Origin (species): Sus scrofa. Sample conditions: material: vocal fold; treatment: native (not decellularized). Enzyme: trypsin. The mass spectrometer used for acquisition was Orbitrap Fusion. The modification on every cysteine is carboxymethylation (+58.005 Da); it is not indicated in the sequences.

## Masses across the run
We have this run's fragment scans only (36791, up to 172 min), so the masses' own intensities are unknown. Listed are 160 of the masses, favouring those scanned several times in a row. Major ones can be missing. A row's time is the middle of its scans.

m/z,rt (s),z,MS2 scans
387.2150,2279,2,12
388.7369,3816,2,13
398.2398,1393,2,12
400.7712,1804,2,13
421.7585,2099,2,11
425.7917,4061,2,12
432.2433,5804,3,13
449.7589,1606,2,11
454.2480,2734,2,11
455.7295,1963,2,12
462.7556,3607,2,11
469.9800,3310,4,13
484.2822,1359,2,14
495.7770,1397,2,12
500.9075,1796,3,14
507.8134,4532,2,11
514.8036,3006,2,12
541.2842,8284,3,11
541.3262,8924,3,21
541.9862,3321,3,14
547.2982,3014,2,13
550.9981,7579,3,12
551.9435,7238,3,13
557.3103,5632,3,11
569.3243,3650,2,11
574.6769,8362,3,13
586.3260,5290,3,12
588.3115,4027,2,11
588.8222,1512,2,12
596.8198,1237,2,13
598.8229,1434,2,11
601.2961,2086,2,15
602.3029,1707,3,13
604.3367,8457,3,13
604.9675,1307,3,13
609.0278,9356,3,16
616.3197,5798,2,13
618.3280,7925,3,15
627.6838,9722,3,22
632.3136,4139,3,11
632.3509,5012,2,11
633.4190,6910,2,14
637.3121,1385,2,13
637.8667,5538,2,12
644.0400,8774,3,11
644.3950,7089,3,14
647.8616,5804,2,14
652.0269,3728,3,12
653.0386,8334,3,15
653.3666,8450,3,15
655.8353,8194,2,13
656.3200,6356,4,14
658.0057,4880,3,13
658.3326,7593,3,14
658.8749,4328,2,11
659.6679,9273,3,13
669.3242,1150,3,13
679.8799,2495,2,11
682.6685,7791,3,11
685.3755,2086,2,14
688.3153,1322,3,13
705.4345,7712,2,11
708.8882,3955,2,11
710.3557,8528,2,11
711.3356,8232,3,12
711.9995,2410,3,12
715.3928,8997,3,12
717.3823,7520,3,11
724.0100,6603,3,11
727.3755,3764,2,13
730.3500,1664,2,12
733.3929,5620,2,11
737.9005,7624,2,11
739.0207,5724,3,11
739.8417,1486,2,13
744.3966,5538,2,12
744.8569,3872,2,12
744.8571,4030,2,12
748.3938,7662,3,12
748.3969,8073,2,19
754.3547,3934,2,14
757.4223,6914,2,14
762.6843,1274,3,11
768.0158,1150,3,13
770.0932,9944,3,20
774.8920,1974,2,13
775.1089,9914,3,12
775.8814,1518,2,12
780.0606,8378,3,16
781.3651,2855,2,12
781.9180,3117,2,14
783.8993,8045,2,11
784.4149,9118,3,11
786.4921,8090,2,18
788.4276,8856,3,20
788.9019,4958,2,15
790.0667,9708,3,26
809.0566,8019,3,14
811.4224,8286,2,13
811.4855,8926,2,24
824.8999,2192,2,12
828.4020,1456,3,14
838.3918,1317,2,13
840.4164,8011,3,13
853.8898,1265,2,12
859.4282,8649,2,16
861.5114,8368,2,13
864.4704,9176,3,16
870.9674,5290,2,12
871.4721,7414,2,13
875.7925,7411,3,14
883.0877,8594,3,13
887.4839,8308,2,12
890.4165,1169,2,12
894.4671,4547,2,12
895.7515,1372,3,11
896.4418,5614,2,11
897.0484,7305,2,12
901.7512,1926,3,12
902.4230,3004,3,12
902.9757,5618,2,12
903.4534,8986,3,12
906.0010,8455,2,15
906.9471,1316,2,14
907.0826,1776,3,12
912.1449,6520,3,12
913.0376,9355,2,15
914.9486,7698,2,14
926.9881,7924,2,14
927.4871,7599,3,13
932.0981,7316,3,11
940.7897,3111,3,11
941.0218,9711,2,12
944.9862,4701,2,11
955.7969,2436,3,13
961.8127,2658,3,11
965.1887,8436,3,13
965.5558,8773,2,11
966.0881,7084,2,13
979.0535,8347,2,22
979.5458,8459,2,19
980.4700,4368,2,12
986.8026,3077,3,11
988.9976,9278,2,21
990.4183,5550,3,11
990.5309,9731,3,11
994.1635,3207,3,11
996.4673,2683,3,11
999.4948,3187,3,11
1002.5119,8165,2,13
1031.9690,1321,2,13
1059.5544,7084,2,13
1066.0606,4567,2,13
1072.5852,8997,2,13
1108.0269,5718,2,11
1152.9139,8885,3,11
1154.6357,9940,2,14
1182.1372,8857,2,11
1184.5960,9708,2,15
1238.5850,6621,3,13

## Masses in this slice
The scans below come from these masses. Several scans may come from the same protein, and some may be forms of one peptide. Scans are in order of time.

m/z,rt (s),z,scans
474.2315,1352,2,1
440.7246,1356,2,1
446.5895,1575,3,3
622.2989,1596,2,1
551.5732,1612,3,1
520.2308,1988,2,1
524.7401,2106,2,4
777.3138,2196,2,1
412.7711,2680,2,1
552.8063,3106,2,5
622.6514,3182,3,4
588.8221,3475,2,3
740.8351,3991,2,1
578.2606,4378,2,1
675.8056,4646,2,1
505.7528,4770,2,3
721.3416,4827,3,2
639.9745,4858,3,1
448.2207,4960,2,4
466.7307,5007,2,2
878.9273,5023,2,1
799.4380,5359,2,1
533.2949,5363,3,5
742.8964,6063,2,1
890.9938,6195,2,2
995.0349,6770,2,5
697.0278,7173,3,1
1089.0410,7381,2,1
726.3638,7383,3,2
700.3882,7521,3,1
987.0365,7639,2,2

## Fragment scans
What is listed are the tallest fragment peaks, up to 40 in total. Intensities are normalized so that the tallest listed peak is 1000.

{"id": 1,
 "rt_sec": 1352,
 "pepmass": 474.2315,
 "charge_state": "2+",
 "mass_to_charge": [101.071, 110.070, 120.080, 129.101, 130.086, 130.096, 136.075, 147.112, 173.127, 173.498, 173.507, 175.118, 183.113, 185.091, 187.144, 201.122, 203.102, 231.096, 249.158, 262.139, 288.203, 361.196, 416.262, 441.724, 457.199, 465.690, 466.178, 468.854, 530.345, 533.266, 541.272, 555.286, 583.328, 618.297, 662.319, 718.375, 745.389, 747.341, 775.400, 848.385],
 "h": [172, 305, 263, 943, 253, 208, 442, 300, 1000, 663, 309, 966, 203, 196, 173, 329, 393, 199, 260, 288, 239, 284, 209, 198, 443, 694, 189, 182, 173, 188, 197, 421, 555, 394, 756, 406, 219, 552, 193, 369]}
ID: VTEQEWR
Posterior probability: 90%
Other candidates: -
From: Clathrin light chain (CLTB, A0A4X1SJS7)
Assignments:
  175.118 y(1)
  361.196 y(2)
  618.297 y(4)
  747.341 y(5)
  848.385 y(6)
  201.122 b(2)
  183.113 b(2)-H2O
  173.127 a(2)
  101.071 immonium Q

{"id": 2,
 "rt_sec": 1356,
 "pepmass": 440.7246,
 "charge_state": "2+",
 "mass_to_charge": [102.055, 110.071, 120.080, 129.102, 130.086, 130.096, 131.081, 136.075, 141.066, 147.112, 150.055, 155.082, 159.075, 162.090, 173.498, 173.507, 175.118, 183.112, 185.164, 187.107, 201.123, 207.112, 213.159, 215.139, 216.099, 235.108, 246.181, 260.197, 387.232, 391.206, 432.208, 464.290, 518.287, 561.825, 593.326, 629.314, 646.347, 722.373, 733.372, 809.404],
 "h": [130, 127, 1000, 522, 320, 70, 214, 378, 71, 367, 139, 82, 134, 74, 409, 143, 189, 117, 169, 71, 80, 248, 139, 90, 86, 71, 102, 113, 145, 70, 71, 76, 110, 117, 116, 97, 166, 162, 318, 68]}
ID: ASEEAFVK
Posterior probability: 98%
Other candidates: -
From: Clathrin light chain (CLTB, A0A4X1SJS7)
Assignments:
  147.112 y(1)
  246.181 y(2)
  464.290 y(4)
  593.326 y(5)
  722.373 y(6)
  809.404 y(7)
  159.075 b(2)
  129.102 y(1)-H2O
  130.086 y(1)-NH3
  141.066 b(2)-H2O
  131.081 a(2)
  432.208 prec-NH3²⁺
  102.055 immonium E
  120.080 immonium F

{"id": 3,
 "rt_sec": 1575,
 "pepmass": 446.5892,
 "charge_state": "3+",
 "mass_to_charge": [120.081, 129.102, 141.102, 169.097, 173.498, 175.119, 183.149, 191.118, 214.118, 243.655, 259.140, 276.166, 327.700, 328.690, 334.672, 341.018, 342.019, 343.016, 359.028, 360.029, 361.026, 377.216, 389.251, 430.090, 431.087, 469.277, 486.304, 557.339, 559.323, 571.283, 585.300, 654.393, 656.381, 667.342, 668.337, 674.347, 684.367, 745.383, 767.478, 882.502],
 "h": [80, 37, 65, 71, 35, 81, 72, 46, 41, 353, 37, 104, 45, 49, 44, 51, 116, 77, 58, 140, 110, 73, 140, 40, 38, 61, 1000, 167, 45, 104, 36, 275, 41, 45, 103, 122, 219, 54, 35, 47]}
ID: VNNKDLPAPITR
Posterior probability: 99%
Other candidates: -
From: IgG heavy chain (IGHG, L8B0R9)
Assignments:
  175.119 y(1)
  276.166 y(2)
  389.251 y(3)
  486.304 y(4)
  243.655 y(4)²⁺
  557.339 y(5)
  654.393 y(6)
  327.700 y(6)²⁺
  767.478 y(7)
  882.502 y(8)
  214.118 b(2)
  571.283 b(5)
  684.367 b(6)
  259.140 y(2)-NH3
  469.277 y(4)-NH3
  667.342 b(6)-NH3
  141.102 internal PA-CO
  169.097 internal PA

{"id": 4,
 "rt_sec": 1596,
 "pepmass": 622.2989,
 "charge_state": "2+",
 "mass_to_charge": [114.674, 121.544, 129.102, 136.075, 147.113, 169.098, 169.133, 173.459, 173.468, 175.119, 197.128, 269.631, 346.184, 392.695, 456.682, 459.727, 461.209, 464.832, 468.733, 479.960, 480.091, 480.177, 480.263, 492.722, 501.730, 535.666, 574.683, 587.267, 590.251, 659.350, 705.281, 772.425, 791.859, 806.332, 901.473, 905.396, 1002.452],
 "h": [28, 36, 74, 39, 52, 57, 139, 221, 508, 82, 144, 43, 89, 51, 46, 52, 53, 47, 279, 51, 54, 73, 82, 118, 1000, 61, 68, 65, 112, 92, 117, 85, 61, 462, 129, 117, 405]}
ID: AGIPVTDEN(deam)GNR
Posterior probability: 98%
Other candidates: -
From: Sideroflexin-1 (SFXN1, A5A761)
Assignments:
  175.119 y(1)
  346.184 y(3)
  461.209 y(4)
  590.251 y(5)
  705.281 y(6)
  806.332 y(7)
  905.396 y(8)
  1002.452 y(9)
  501.730 y(9)²⁺
  492.722 y(9)-H2O²⁺
  169.133 internal PV-CO
  197.128 internal PV

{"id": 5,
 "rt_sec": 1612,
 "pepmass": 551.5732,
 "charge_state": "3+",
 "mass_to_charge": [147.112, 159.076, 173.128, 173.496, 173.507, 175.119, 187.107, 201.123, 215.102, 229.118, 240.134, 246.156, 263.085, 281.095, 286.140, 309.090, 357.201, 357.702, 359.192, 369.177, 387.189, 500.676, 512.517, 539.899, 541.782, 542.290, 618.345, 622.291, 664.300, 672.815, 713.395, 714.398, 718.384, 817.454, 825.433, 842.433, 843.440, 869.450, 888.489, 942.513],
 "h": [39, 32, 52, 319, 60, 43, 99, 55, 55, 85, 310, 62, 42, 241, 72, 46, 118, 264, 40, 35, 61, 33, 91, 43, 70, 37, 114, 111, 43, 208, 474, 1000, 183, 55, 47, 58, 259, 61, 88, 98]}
ID: CFTCNVNHPATTTK
Posterior probability: 90%
Other candidates: -
From: IgG heavy chain (IGHG, L8B0R9)
Assignments:
  147.112 y(1)
  618.345 y(6)
  869.450 y(8)
  541.782 y(10)²⁺
  622.291 y(11)²⁺
  672.815 y(12)²⁺
  309.090 b(2)
  664.300 y(12)-NH3²⁺
  281.095 a(2)

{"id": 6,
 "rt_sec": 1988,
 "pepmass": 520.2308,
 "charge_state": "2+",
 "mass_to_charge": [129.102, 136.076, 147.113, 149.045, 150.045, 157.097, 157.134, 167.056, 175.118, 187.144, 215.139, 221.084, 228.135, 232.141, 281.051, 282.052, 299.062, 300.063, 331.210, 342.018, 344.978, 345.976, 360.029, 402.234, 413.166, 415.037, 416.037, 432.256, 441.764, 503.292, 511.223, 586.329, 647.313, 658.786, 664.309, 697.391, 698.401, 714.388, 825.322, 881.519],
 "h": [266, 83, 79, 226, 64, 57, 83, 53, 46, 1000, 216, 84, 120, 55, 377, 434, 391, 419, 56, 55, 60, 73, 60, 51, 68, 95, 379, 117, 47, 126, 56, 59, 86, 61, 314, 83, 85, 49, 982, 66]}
ID: TLCCATVGR
Posterior probability: 99%
Other candidates: -
From: Fibrillin-1 (FBN1, Q9TV36)
Assignments:
  175.118 y(1)
  232.141 y(2)
  331.210 y(3)
  432.256 y(4)
  503.292 y(5)
  664.309 y(6)
  825.322 y(7)
  413.166 y(7)²⁺
  215.139 b(2)
  187.144 a(2)
  511.223 prec-H2O²⁺
  129.102 internal VG-CO
  157.097 internal VG

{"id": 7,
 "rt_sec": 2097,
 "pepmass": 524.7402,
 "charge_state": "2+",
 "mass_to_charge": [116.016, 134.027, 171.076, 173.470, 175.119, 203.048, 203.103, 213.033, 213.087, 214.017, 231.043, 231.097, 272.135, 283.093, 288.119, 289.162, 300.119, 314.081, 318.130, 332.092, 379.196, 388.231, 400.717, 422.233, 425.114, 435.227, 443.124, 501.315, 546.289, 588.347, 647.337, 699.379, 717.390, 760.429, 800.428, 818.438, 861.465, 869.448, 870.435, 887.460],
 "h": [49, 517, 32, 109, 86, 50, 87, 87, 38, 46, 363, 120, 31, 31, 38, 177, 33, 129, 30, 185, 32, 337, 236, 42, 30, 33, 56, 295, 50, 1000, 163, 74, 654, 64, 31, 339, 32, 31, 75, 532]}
ID: unidentified

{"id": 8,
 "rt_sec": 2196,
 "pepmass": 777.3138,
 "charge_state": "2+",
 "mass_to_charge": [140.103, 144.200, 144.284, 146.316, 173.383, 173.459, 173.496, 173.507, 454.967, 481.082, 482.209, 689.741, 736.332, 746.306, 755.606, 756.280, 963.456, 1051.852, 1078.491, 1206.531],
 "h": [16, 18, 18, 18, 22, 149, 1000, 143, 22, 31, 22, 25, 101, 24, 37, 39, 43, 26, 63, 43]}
ID: EGCGADNICNSNLK
Posterior probability: 90%
Other candidates: -
From: Integrin alpha-6 (A0A8D0U0F9)
Assignments:
  736.332 y(6)
  963.456 y(8)
  1078.491 y(9)
  1206.531 y(11)

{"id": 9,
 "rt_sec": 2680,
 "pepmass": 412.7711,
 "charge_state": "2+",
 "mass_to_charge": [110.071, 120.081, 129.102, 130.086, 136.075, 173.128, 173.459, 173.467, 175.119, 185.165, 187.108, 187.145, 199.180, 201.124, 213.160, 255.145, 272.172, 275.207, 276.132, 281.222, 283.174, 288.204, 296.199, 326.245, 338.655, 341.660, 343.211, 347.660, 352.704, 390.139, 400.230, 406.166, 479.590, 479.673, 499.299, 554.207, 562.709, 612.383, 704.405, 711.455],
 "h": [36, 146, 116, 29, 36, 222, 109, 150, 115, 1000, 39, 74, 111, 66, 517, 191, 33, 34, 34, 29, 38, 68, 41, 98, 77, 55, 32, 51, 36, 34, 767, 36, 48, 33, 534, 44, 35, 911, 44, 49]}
ID: LVLVGAPR
Posterior probability: 99%
Other candidates: -
From: Integrin alpha-6 (A0A8D0U0F9)
Assignments:
  175.119 y(1)
  272.172 y(2)
  343.211 y(3)
  400.230 y(4)
  499.299 y(5)
  612.383 y(6)
  711.455 y(7)
  213.160 b(2)
  326.245 b(3)
  255.145 y(2)-NH3
  185.165 a(2)

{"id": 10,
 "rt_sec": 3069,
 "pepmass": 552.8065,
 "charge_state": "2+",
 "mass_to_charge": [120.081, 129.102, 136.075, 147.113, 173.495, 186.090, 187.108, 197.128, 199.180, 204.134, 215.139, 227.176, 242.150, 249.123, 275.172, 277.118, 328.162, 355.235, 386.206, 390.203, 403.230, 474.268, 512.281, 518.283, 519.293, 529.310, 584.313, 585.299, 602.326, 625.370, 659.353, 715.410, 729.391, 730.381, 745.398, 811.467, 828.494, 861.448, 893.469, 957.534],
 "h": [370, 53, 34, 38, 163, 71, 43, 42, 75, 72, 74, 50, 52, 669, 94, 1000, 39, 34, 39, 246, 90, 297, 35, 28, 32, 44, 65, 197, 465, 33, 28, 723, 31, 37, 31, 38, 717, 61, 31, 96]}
ID: FELLQAQAGK
Posterior probability: 75%
Other candidates: -
Assignments:
  147.113 y(1)
  204.134 y(2)
  275.172 y(3)
  403.230 y(4)
  474.268 y(5)
  602.326 y(6)
  715.410 y(7)
  828.494 y(8)
  957.534 y(9)
  277.118 b(2)
  390.203 b(3)
  129.102 y(1)-H2O
  187.108 y(2)-NH3
  386.206 y(4)-NH3
  585.299 y(6)-NH3
  811.467 y(8)-NH3
  249.123 a(2)
  199.180 internal LL-CO
  227.176 internal LL
  242.150 internal LQ
  328.162 internal QAQ
  355.235 internal LLQ
  120.081 immonium F

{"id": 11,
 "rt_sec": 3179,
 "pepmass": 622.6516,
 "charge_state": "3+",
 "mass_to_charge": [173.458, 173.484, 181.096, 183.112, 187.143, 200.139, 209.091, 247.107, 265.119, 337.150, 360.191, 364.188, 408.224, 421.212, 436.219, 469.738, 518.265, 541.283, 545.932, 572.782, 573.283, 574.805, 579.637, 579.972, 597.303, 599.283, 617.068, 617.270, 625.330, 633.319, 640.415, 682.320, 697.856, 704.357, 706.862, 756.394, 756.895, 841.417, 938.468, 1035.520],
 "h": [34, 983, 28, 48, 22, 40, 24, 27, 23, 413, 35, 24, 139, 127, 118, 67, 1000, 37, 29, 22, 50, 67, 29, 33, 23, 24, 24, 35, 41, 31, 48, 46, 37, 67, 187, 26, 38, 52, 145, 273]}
ID: EPQVYTLPPHAEELSR
Posterior probability: 99%
Other candidates: -
From: a variant or close relative of IgG heavy chain (IGHG, L8B0R9)
Assignments:
  633.319 y(5)
  704.357 y(6)
  841.417 y(7)
  421.212 y(7)²⁺
  938.468 y(8)
  469.738 y(8)²⁺
  1035.520 y(9)
  518.265 y(9)²⁺
  574.805 y(10)²⁺
  625.330 y(11)²⁺
  706.862 y(12)²⁺
  756.394 y(13)²⁺
  579.637 y(15)³⁺
  697.856 y(12)-H2O²⁺
  209.091 b(2)-H2O
  337.150 b(3)-H2O
  436.219 b(4)-H2O
  599.283 b(5)-H2O
  573.283 b(10)-NH3²⁺
  247.107 internal YT-H2O
  265.119 internal YT
  364.188 internal VYT
  579.972 y(15)³⁺ 13C
  756.895 y(13)²⁺ 13C

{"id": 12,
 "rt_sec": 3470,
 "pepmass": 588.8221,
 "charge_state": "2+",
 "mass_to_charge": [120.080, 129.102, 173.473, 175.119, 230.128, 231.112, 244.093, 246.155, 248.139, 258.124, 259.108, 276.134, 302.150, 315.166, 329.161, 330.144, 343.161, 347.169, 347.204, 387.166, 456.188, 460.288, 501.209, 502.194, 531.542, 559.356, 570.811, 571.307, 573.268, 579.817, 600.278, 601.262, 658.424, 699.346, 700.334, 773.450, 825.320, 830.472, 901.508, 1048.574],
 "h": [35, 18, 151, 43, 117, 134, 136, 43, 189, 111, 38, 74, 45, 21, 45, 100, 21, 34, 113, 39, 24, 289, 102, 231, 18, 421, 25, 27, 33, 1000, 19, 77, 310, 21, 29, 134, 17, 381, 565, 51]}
ID: QFAGDVVLTAR
Posterior probability: 99%
Other candidates: -
From: Carbonyl reductase [NADPH] 1 (CBR1, Q28960)
Assignments:
  175.119 y(1)
  246.155 y(2)
  347.204 y(3)
  460.288 y(4)
  559.356 y(5)
  658.424 y(6)
  773.450 y(7)
  830.472 y(8)
  901.508 y(9)
  1048.574 y(10)
  276.134 b(2)
  347.169 b(3)
  258.124 b(2)-H2O
  259.108 b(2)-NH3
  329.161 b(3)-H2O
  330.144 b(3)-NH3
  387.166 b(4)-NH3
  501.209 b(5)-H2O
  502.194 b(5)-NH3
  600.278 b(6)-H2O
  601.262 b(6)-NH3
  699.346 b(7)-H2O
  700.334 b(7)-NH3
  248.139 a(2)
  579.817 prec-H2O²⁺
  244.093 internal AGD
  343.161 internal AGDV
  120.080 immonium F

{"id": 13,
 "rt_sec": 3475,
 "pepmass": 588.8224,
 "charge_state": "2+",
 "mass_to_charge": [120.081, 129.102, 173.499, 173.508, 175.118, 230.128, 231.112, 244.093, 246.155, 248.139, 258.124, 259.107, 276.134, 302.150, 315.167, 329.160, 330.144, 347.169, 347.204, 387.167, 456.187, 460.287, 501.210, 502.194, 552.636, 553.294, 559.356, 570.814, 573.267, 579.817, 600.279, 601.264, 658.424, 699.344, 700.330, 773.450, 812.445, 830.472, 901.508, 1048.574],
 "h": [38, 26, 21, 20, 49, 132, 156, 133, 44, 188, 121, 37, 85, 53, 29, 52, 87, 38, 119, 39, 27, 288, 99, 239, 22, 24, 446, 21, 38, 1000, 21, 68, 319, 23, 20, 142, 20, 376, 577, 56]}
The same precursor as scan 12 and at about the same time. Recurring here: scan 12's y(3), y(4), y(5), y(6), y(7), y(8), y(9) and y(10).
ID: QFAGDVVLTAR
Posterior probability: 99%
Other candidates: -
From: Carbonyl reductase [NADPH] 1 (CBR1, Q28960)
Assignments:
  175.118 y(1)
  246.155 y(2)
  347.204 y(3)
  460.287 y(4)
  559.356 y(5)
  658.424 y(6)
  773.450 y(7)
  830.472 y(8)
  901.508 y(9)
  1048.574 y(10)
  276.134 b(2)
  347.169 b(3)
  258.124 b(2)-H2O
  259.107 b(2)-NH3
  329.160 b(3)-H2O
  330.144 b(3)-NH3
  387.167 b(4)-NH3
  501.210 b(5)-H2O
  502.194 b(5)-NH3
  600.279 b(6)-H2O
  601.264 b(6)-NH3
  699.344 b(7)-H2O
  700.330 b(7)-NH3
  248.139 a(2)
  579.817 prec-H2O²⁺
  244.093 internal AGD
  120.081 immonium F

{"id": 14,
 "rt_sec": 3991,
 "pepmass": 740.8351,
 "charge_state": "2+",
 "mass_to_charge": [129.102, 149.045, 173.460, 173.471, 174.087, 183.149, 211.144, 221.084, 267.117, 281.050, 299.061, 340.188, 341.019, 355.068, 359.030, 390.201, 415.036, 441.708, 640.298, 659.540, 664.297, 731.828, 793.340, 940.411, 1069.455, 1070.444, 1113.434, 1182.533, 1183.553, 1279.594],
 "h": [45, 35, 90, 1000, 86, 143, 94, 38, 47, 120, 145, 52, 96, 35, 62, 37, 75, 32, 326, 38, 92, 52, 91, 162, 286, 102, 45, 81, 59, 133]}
ID: NSPIEFECINEK
Posterior probability: 99%
Other candidates: -
From: Copine-3 (WWP1, A0A8D1GC38)
Assignments:
  390.201 y(3)
  664.297 y(5)
  793.340 y(6)
  940.411 y(7)
  1069.455 y(8)
  1182.533 y(9)
  1279.594 y(10)
  640.298 y(10)²⁺
  129.102 y(1)-H2O
  174.087 a(2)
  731.828 prec-H2O²⁺
  340.188 internal PIE

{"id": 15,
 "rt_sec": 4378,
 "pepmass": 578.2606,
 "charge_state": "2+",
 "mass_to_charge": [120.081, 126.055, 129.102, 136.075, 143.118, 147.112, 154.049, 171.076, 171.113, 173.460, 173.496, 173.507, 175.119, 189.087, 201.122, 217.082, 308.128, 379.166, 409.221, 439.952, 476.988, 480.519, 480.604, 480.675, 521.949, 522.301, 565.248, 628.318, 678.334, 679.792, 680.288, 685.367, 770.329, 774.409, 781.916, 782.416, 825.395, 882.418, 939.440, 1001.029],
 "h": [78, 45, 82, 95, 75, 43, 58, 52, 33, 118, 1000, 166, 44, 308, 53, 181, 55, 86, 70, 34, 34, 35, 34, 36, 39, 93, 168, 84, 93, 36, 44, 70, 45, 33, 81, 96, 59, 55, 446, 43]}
ID: SEGGFIWACK
Posterior probability: 99%
Other candidates: -
From: Isocitrate dehydrogenase [NADP] (IDH1, A0A8D1EGL4)
Assignments:
  147.112 y(1)
  308.128 y(2)
  379.166 y(3)
  565.248 y(4)
  678.334 y(5)
  825.395 y(6)
  882.418 y(7)
  939.440 y(8)
  217.082 b(2)
  129.102 y(1)-H2O
  189.087 a(2)
  120.081 immonium F

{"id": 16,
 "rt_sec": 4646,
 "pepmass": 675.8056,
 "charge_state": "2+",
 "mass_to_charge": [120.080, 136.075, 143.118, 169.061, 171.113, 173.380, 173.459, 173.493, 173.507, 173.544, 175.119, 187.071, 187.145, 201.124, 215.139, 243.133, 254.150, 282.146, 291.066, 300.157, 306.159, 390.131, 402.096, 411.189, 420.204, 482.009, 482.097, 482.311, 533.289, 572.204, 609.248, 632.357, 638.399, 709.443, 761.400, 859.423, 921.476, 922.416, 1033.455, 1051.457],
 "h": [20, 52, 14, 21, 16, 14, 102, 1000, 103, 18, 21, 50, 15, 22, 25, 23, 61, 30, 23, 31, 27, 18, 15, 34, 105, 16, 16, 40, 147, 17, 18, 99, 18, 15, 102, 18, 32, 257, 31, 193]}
ID: EGIECEVINMR
Posterior probability: 99%
Other candidates: -
From: Pyruvate dehydrogenase E1 component subunit beta (PDHB, A0A4X1VHD7)
Assignments:
  175.119 y(1)
  306.159 y(2)
  420.204 y(3)
  533.289 y(4)
  632.357 y(5)
  761.400 y(6)
  922.416 y(7)
  1051.457 y(8)
  187.071 b(2)
  300.157 b(3)
  1033.455 y(8)-H2O
  169.061 b(2)-H2O
  282.146 b(3)-H2O
  411.189 b(4)-H2O
  572.204 b(5)-H2O
  143.118 internal GI-CO
  171.113 internal GI
  215.139 internal IE-CO
  243.133 internal IE
  291.066 internal EC

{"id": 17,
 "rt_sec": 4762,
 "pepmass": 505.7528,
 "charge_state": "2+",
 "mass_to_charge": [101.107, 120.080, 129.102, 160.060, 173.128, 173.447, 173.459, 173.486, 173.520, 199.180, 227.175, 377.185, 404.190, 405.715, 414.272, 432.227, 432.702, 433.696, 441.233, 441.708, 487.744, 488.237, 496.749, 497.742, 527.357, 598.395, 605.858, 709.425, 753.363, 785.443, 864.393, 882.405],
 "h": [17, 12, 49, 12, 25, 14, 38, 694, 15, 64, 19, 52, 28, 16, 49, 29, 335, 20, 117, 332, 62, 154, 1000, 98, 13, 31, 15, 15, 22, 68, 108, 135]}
ID: unidentified

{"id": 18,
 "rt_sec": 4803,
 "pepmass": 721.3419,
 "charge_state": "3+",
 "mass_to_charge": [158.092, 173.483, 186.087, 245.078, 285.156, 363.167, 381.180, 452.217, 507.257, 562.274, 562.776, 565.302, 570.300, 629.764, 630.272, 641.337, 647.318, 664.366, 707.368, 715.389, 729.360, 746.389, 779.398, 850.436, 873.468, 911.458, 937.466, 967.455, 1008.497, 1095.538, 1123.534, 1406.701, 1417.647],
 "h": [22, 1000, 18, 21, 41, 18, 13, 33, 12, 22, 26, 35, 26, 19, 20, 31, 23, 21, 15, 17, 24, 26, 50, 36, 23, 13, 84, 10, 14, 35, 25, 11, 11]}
ID: NAVSQFVSSM(ox)SASADVLAM(ox)SK
Posterior probability: 99%
Other candidates: -
From: Ubiquinol-cytochrome c reductase, Rieske iron-sulfur polypeptide 1 (UQCRFS1, F1RNZ1)
Assignments:
  381.180 y(3)
  452.217 y(4)
  565.302 y(5)
  664.366 y(6)
  779.398 y(7)
  850.436 y(8)
  937.466 y(9)
  1008.497 y(10)
  1095.538 y(11)
  186.087 b(2)
  285.156 b(3)
  647.318 b(6)
  746.389 b(7)
  363.167 y(3)-H2O
  873.468 y(9)-CH4SO
  729.360 b(7)-NH3
  158.092 a(2)

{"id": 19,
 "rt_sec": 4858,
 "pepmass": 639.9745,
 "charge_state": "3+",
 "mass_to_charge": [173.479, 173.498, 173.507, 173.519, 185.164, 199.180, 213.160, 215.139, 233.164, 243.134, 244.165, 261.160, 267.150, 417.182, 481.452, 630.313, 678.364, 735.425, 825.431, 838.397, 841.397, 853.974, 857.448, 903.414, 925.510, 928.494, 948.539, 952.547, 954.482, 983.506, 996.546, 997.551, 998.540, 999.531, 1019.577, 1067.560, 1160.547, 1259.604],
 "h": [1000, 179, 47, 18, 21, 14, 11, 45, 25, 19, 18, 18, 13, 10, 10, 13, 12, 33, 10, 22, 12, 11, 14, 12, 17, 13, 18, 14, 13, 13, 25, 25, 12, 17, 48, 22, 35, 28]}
ID: IEGDMIVCAAYAHELPK
Posterior probability: 90%
Other candidates: -
From: Large ribosomal subunit protein uL18 (A0A8D0TQL2)
Assignments:
  244.165 y(2)
  857.448 y(7)
  928.494 y(8)
  999.531 y(9)
  1160.547 y(10)
  1259.604 y(11)
  630.313 y(11)²⁺
  838.397 y(15)²⁺
  243.134 b(2)
  215.139 a(2)

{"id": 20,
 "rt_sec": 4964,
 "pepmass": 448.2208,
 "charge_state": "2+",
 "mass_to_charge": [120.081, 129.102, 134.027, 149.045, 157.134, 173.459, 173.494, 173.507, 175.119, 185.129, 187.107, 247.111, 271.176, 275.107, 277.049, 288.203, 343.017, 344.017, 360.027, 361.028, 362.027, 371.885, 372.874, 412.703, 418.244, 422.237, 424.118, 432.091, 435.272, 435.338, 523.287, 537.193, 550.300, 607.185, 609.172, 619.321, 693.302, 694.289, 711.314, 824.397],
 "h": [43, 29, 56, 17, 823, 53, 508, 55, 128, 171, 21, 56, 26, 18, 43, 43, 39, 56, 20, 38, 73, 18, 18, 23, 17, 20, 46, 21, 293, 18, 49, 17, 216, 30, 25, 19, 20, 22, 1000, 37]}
ID: ALCDFLR
Posterior probability: 99%
Other candidates: -
From: Carbonyl reductase [NADPH] 1 (CBR1, Q28960)
Assignments:
  175.119 y(1)
  288.203 y(2)
  435.272 y(3)
  550.300 y(4)
  711.314 y(5)
  824.397 y(6)
  412.703 y(6)²⁺
  185.129 b(2)
  271.176 y(2)-NH3
  418.244 y(3)-NH3
  693.302 y(5)-H2O
  694.289 y(5)-NH3
  157.134 a(2)
  247.111 internal LC-CO
  275.107 internal LC
  277.049 internal CD
  424.118 internal CDF
  120.081 immonium F

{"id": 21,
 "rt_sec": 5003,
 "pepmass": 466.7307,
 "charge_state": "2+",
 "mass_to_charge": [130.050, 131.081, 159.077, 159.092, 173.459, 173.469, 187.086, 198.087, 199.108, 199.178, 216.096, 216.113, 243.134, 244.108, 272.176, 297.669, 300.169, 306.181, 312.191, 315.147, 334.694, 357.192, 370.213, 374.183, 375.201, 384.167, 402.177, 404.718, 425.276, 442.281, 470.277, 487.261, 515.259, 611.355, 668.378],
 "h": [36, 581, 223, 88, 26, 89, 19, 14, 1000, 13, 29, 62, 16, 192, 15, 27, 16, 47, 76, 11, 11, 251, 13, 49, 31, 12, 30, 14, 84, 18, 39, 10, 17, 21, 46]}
ID: unknown

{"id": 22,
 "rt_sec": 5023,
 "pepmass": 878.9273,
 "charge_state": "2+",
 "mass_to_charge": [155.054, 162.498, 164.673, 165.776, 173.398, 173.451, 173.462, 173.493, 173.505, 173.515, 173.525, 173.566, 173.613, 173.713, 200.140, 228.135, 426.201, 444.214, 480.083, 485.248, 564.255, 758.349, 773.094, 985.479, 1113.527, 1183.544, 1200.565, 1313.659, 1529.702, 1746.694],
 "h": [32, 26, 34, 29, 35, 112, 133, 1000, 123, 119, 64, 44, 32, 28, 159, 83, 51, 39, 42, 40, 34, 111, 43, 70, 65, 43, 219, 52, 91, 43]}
ID: NISEISQNLSGEYFR
Posterior probability: 99%
Other candidates: -
From: Sulfotransferase (SULT2B1, I3LRP8)
Assignments:
  485.248 y(3)
  758.349 y(6)
  985.479 y(8)
  1113.527 y(9)
  1200.565 y(10)
  1313.659 y(11)
  1529.702 y(13)
  228.135 b(2)
  444.214 b(4)
  1183.544 y(10)-NH3
  426.201 b(4)-H2O
  200.140 a(2)

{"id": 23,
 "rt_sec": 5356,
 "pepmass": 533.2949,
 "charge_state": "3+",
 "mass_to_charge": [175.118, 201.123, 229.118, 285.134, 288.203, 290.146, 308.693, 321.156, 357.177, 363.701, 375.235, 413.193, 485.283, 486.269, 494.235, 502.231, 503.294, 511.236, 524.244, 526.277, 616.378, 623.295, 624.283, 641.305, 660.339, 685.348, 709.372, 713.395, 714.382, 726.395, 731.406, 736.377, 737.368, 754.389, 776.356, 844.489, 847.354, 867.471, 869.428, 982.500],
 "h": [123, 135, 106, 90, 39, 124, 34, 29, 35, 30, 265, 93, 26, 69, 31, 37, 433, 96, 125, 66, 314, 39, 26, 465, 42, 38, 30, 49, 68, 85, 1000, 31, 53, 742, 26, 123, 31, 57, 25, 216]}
ID: FHQLDIIDLQSIR
Posterior probability: 99%
Other candidates: -
From: Carbonyl reductase [NADPH] 1 (CBR1, Q28960)
Assignments:
  175.118 y(1)
  288.203 y(2)
  375.235 y(3)
  503.294 y(4)
  616.378 y(5)
  308.693 y(5)²⁺
  731.406 y(6)
  844.489 y(7)
  285.134 b(2)
  413.193 b(3)
  526.277 b(4)
  641.305 b(5)
  321.156 b(5)²⁺
  754.389 b(6)
  867.471 b(7)
  982.500 b(8)
  485.283 y(4)-H2O
  486.269 y(4)-NH3
  713.395 y(6)-H2O
  714.382 y(6)-NH3
  623.295 b(5)-H2O
  624.283 b(5)-NH3
  736.377 b(6)-H2O
  737.368 b(6)-NH3
  726.395 a(6)
  201.123 internal SI
  229.118 internal LD
  357.177 internal QLD
  494.235 internal HQLD

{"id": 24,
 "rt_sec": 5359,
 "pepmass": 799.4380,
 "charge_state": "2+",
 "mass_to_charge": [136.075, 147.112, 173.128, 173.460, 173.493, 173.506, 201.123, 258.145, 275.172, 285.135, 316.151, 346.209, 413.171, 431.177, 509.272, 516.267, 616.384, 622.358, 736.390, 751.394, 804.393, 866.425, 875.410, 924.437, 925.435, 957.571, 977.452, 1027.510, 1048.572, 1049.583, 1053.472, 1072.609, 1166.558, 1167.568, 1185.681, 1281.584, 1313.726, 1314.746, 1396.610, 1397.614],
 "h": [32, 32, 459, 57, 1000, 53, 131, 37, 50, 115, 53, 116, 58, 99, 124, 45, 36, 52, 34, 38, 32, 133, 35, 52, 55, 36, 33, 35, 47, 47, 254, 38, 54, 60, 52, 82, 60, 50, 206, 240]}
ID: FHQLDIIDLQSIR
Posterior probability: 90%
Other candidates: -
From: Carbonyl reductase [NADPH] 1 (CBR1, Q28960)
Assignments:
  616.384 y(5)
  957.571 y(8)
  1072.609 y(9)
  1185.681 y(10)
  1313.726 y(11)
  285.135 b(2)
  736.390 b(6)-H2O

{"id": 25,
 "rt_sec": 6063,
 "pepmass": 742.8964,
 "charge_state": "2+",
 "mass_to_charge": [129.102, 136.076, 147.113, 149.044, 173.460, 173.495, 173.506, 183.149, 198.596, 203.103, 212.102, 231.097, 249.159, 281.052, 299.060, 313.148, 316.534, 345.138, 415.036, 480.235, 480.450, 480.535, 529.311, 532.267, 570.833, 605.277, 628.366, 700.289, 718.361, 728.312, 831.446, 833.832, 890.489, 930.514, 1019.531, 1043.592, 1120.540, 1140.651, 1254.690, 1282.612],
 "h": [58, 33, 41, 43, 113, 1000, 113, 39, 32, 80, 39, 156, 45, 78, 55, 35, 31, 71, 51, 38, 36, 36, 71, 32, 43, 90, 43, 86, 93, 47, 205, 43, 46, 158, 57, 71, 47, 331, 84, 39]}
ID: TENPLVLIDEVDK
Posterior probability: 99%
Other candidates: -
From: Lon protease homolog, mitochondrial (LONP1, A0A8D1J7Z7)
Assignments:
  147.113 y(1)
  605.277 y(5)
  718.361 y(6)
  831.446 y(7)
  930.514 y(8)
  1043.592 y(9)
  1140.651 y(10)
  570.833 y(10)²⁺
  1254.690 y(11)
  231.097 b(2)
  345.138 b(3)
  129.102 y(1)-H2O
  203.103 a(2)

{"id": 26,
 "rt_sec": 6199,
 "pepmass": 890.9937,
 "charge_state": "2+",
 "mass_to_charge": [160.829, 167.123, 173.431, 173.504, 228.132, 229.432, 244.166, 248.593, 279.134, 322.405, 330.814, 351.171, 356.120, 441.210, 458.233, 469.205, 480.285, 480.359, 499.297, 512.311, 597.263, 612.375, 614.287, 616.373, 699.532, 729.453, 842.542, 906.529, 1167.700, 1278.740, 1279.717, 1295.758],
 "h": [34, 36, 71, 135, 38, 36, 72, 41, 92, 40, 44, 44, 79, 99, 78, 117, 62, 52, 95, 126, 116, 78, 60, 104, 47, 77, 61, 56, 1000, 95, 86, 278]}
ID: GNSGGIQPDLLISLTAPK
Posterior probability: 90%
Other candidates: -
From: NAD(P)H-hydrate epimerase (APOA1BP, A0A4X1VXY4)
Assignments:
  244.166 y(2)
  616.373 y(6)
  729.453 y(7)
  842.542 y(8)
  1167.700 y(11)
  1295.758 y(12)
  614.287 b(7)
  512.311 y(5)-NH3
  1278.740 y(12)-NH3
  356.120 b(5)-NH3
  469.205 b(6)-NH3
  597.263 b(7)-NH3

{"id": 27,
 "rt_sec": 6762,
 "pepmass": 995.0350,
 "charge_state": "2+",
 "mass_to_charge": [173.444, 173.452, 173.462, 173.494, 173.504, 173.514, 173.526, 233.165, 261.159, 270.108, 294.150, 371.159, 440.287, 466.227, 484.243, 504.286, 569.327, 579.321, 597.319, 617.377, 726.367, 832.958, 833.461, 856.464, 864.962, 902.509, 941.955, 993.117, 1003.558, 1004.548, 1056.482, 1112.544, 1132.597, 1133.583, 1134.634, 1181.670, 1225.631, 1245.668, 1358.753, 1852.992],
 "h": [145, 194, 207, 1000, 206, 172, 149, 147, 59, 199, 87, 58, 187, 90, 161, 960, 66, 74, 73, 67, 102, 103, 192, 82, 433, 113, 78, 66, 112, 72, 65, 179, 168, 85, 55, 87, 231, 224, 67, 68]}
ID: IFPGDTILETGEVIPLM(ox)K
Posterior probability: 99%
Other candidates: -
From: NADH dehydrogenase [ubiquinone] 1 beta subcomplex subunit 6 (Q2EN80)
Assignments:
  294.150 y(2)
  504.286 y(4)
  617.377 y(5)
  902.509 y(8)
  1003.558 y(9)
  1132.597 y(10)
  1245.668 y(11)
  1358.753 y(12)
  864.962 y(16)²⁺
  261.159 b(2)
  440.287 y(4)-CH4SO
  832.958 y(16)-CH4SO²⁺
  233.165 a(2)
  270.108 internal PGD
  371.159 internal PGDT
  484.243 internal PGDTI
  833.461 y(16)-CH4SO²⁺ 13C

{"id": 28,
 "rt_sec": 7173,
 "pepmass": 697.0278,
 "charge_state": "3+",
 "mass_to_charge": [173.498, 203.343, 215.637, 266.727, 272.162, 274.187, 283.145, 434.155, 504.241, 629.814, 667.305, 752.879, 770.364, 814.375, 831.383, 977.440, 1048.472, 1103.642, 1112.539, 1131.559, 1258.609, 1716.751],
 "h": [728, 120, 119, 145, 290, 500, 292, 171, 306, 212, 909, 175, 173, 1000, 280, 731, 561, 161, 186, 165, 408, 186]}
ID: not identified
Some peaks fit a peptide that may have been co-isolated: SAILDSDEPLAYFYDDVR [z=3] - b(3) 272.162, y(2) 274.187, y(4) 504.241, y(5) 667.305, y(6) 814.375, y(7) 977.440, y(8) 1048.472, y(10) 1258.609

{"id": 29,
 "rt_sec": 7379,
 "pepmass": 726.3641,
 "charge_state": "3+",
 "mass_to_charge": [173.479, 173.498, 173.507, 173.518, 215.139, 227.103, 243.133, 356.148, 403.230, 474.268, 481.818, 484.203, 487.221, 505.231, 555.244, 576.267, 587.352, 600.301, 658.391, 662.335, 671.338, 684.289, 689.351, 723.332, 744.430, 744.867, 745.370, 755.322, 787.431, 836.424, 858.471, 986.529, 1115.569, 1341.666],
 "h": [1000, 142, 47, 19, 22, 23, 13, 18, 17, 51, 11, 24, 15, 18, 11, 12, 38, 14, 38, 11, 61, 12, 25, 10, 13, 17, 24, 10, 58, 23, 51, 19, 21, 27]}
ID: EIFDIAFPEEQAEALAVER
Posterior probability: 99%
Other candidates: -
From: Lon protease homolog, mitochondrial (LONP1, A0A8D1J7Z7)
Assignments:
  403.230 y(3)
  474.268 y(4)
  587.352 y(5)
  658.391 y(6)
  787.431 y(7)
  858.471 y(8)
  986.529 y(9)
  1115.569 y(10)
  1341.666 y(12)
  671.338 y(12)²⁺
  744.867 y(13)²⁺
  243.133 b(2)
  505.231 b(4)
  689.351 b(6)
  836.424 b(7)
  662.335 y(12)-H2O²⁺
  487.221 b(4)-H2O
  600.301 b(5)-H2O
  215.139 a(2)
  356.148 internal PEE
  484.203 internal PEEQ
  555.244 internal PEEQA
  684.289 internal PEEQAE
  745.370 y(13)²⁺ 13C

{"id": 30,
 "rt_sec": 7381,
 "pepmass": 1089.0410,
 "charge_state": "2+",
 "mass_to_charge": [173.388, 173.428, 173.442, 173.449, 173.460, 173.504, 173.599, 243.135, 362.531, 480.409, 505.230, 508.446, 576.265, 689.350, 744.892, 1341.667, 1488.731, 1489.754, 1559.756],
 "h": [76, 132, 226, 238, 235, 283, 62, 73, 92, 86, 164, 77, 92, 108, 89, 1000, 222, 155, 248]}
Same neutral mass as scan 29, in a different charge state and at about the same time. Recurring here: that scan's b(2), b(4), b(6) and y(12).
ID: EIFDIAFPEEQAEALAVER
Posterior probability: 90%
Other candidates: -
From: Lon protease homolog, mitochondrial (LONP1, A0A8D1J7Z7)
Assignments:
  1341.667 y(12)
  1488.731 y(13)
  1559.756 y(14)
  243.135 b(2)
  505.230 b(4)
  689.350 b(6)

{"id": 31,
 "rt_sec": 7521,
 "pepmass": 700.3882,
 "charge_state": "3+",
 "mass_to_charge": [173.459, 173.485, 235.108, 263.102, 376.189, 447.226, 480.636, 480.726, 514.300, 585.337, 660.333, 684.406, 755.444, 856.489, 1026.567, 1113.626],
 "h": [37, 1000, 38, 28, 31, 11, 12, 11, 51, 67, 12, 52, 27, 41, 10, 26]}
ID: QFPNTSLIGLTATATSHVLK
Posterior probability: 60%
Other candidates: -
From: ATP-dependent DNA helicase (RECQL, A0A4X1VF29), if the peptide is right
Assignments:
  684.406 y(6)
  755.444 y(7)
  856.489 y(8)

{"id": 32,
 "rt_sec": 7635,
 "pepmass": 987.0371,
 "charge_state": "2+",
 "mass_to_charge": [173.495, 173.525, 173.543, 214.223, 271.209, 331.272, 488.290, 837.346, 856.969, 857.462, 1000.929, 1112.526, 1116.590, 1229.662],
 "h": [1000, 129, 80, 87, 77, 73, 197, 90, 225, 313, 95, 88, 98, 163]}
Compared with scan 27, the neutral mass is about 16.00 Da lighter. Shifted by that mass, divided by the ion's charge: that scan's y(4) to 488.290, y(10) to 1116.590, y(11) to 1229.662, y(16)²⁺ to 856.969.
ID: IFPGDTILETGEVIPLMK
Posterior probability: 60%
Other candidates: -
From: NADH dehydrogenase [ubiquinone] 1 beta subcomplex subunit 6 (Q2EN80), if the peptide is right
Assignments:
  488.290 y(4)
  1116.590 y(10)
  1229.662 y(11)
  856.969 y(16)²⁺
  857.462 b(8)

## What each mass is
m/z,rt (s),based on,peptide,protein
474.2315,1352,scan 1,VTEQEWR,CLTB
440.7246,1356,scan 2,ASEEAFVK,CLTB
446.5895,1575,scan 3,VNNKDLPAPITR,IGHG
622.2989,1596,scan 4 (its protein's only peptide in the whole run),AGIPVTDEN(deam)GNR,SFXN1 (rests on one peptide)
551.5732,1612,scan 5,CFTCNVNHPATTTK,IGHG
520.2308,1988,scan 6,TLCCATVGR,FBN1
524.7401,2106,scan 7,no label,-
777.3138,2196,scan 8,EGCGADNICNSNLK,Integrin alpha-6 (A0A8D0U0F9)
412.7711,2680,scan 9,LVLVGAPR,Integrin alpha-6 (A0A8D0U0F9)
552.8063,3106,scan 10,FELLQAQAGK (uncertain),-
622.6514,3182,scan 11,EPQVYTLPPHAEELSR,a variant or close relative of IGHG
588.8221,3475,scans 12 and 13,QFAGDVVLTAR,CBR1
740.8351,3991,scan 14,NSPIEFECINEK,WWP1
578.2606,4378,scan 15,SEGGFIWACK,IDH1
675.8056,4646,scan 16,EGIECEVINMR,PDHB
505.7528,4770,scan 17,no label,-
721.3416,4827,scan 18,NAVSQFVSSM(ox)SASADVLAM(ox)SK,UQCRFS1
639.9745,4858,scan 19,IEGDMIVCAAYAHELPK,Large ribosomal subunit protein uL18 (A0A8D0TQL2)
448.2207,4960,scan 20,ALCDFLR,CBR1
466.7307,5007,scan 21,no label,-
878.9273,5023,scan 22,NISEISQNLSGEYFR,SULT2B1
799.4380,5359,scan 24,FHQLDIIDLQSIR,CBR1
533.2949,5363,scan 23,FHQLDIIDLQSIR,CBR1
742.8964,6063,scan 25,TENPLVLIDEVDK,LONP1
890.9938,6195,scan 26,GNSGGIQPDLLISLTAPK,APOA1BP
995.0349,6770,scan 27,IFPGDTILETGEVIPLM(ox)K,NADH dehydrogenase [ubiquinone] 1 beta subcomplex subunit 6 (Q2EN80)
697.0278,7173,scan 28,no label,-
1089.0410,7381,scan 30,EIFDIAFPEEQAEALAVER,LONP1
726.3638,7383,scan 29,EIFDIAFPEEQAEALAVER,LONP1
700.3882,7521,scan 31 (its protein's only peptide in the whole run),QFPNTSLIGLTATATSHVLK (uncertain),"RECQL, if the peptide is right (rests on one peptide)"
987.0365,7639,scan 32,IFPGDTILETGEVIPLMK (uncertain),"NADH dehydrogenase [ubiquinone] 1 beta subcomplex subunit 6 (Q2EN80), if the peptide is right"

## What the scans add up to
- Scans 1 and 2: 2 peptides of Clathrin light chain (CLTB, A0A4X1SJS7). These scans cover residues 245-251 and 296-303 of its 351 residues.
- Scans 3, 5 and 11: 3 peptides of IgG heavy chain (IGHG, L8B0R9) or of its close relatives.
- Scans 8 and 9: 2 peptides of Integrin alpha-6 (A0A8D0U0F9). These scans cover residues 61-68 and 663-676 of its 1130 residues.
- Scans 12, 13, 20, 23 and 24: 3 peptides of Carbonyl reductase [NADPH] 1 (CBR1, Q28960). These scans cover residues 28-38 and 59-78 of its 289 residues.
- Scans 25, 29 and 30: 2 peptides of Lon protease homolog, mitochondrial (LONP1, A0A8D1J7Z7). These scans cover residues 582-594 and 969-987 of its 987 residues.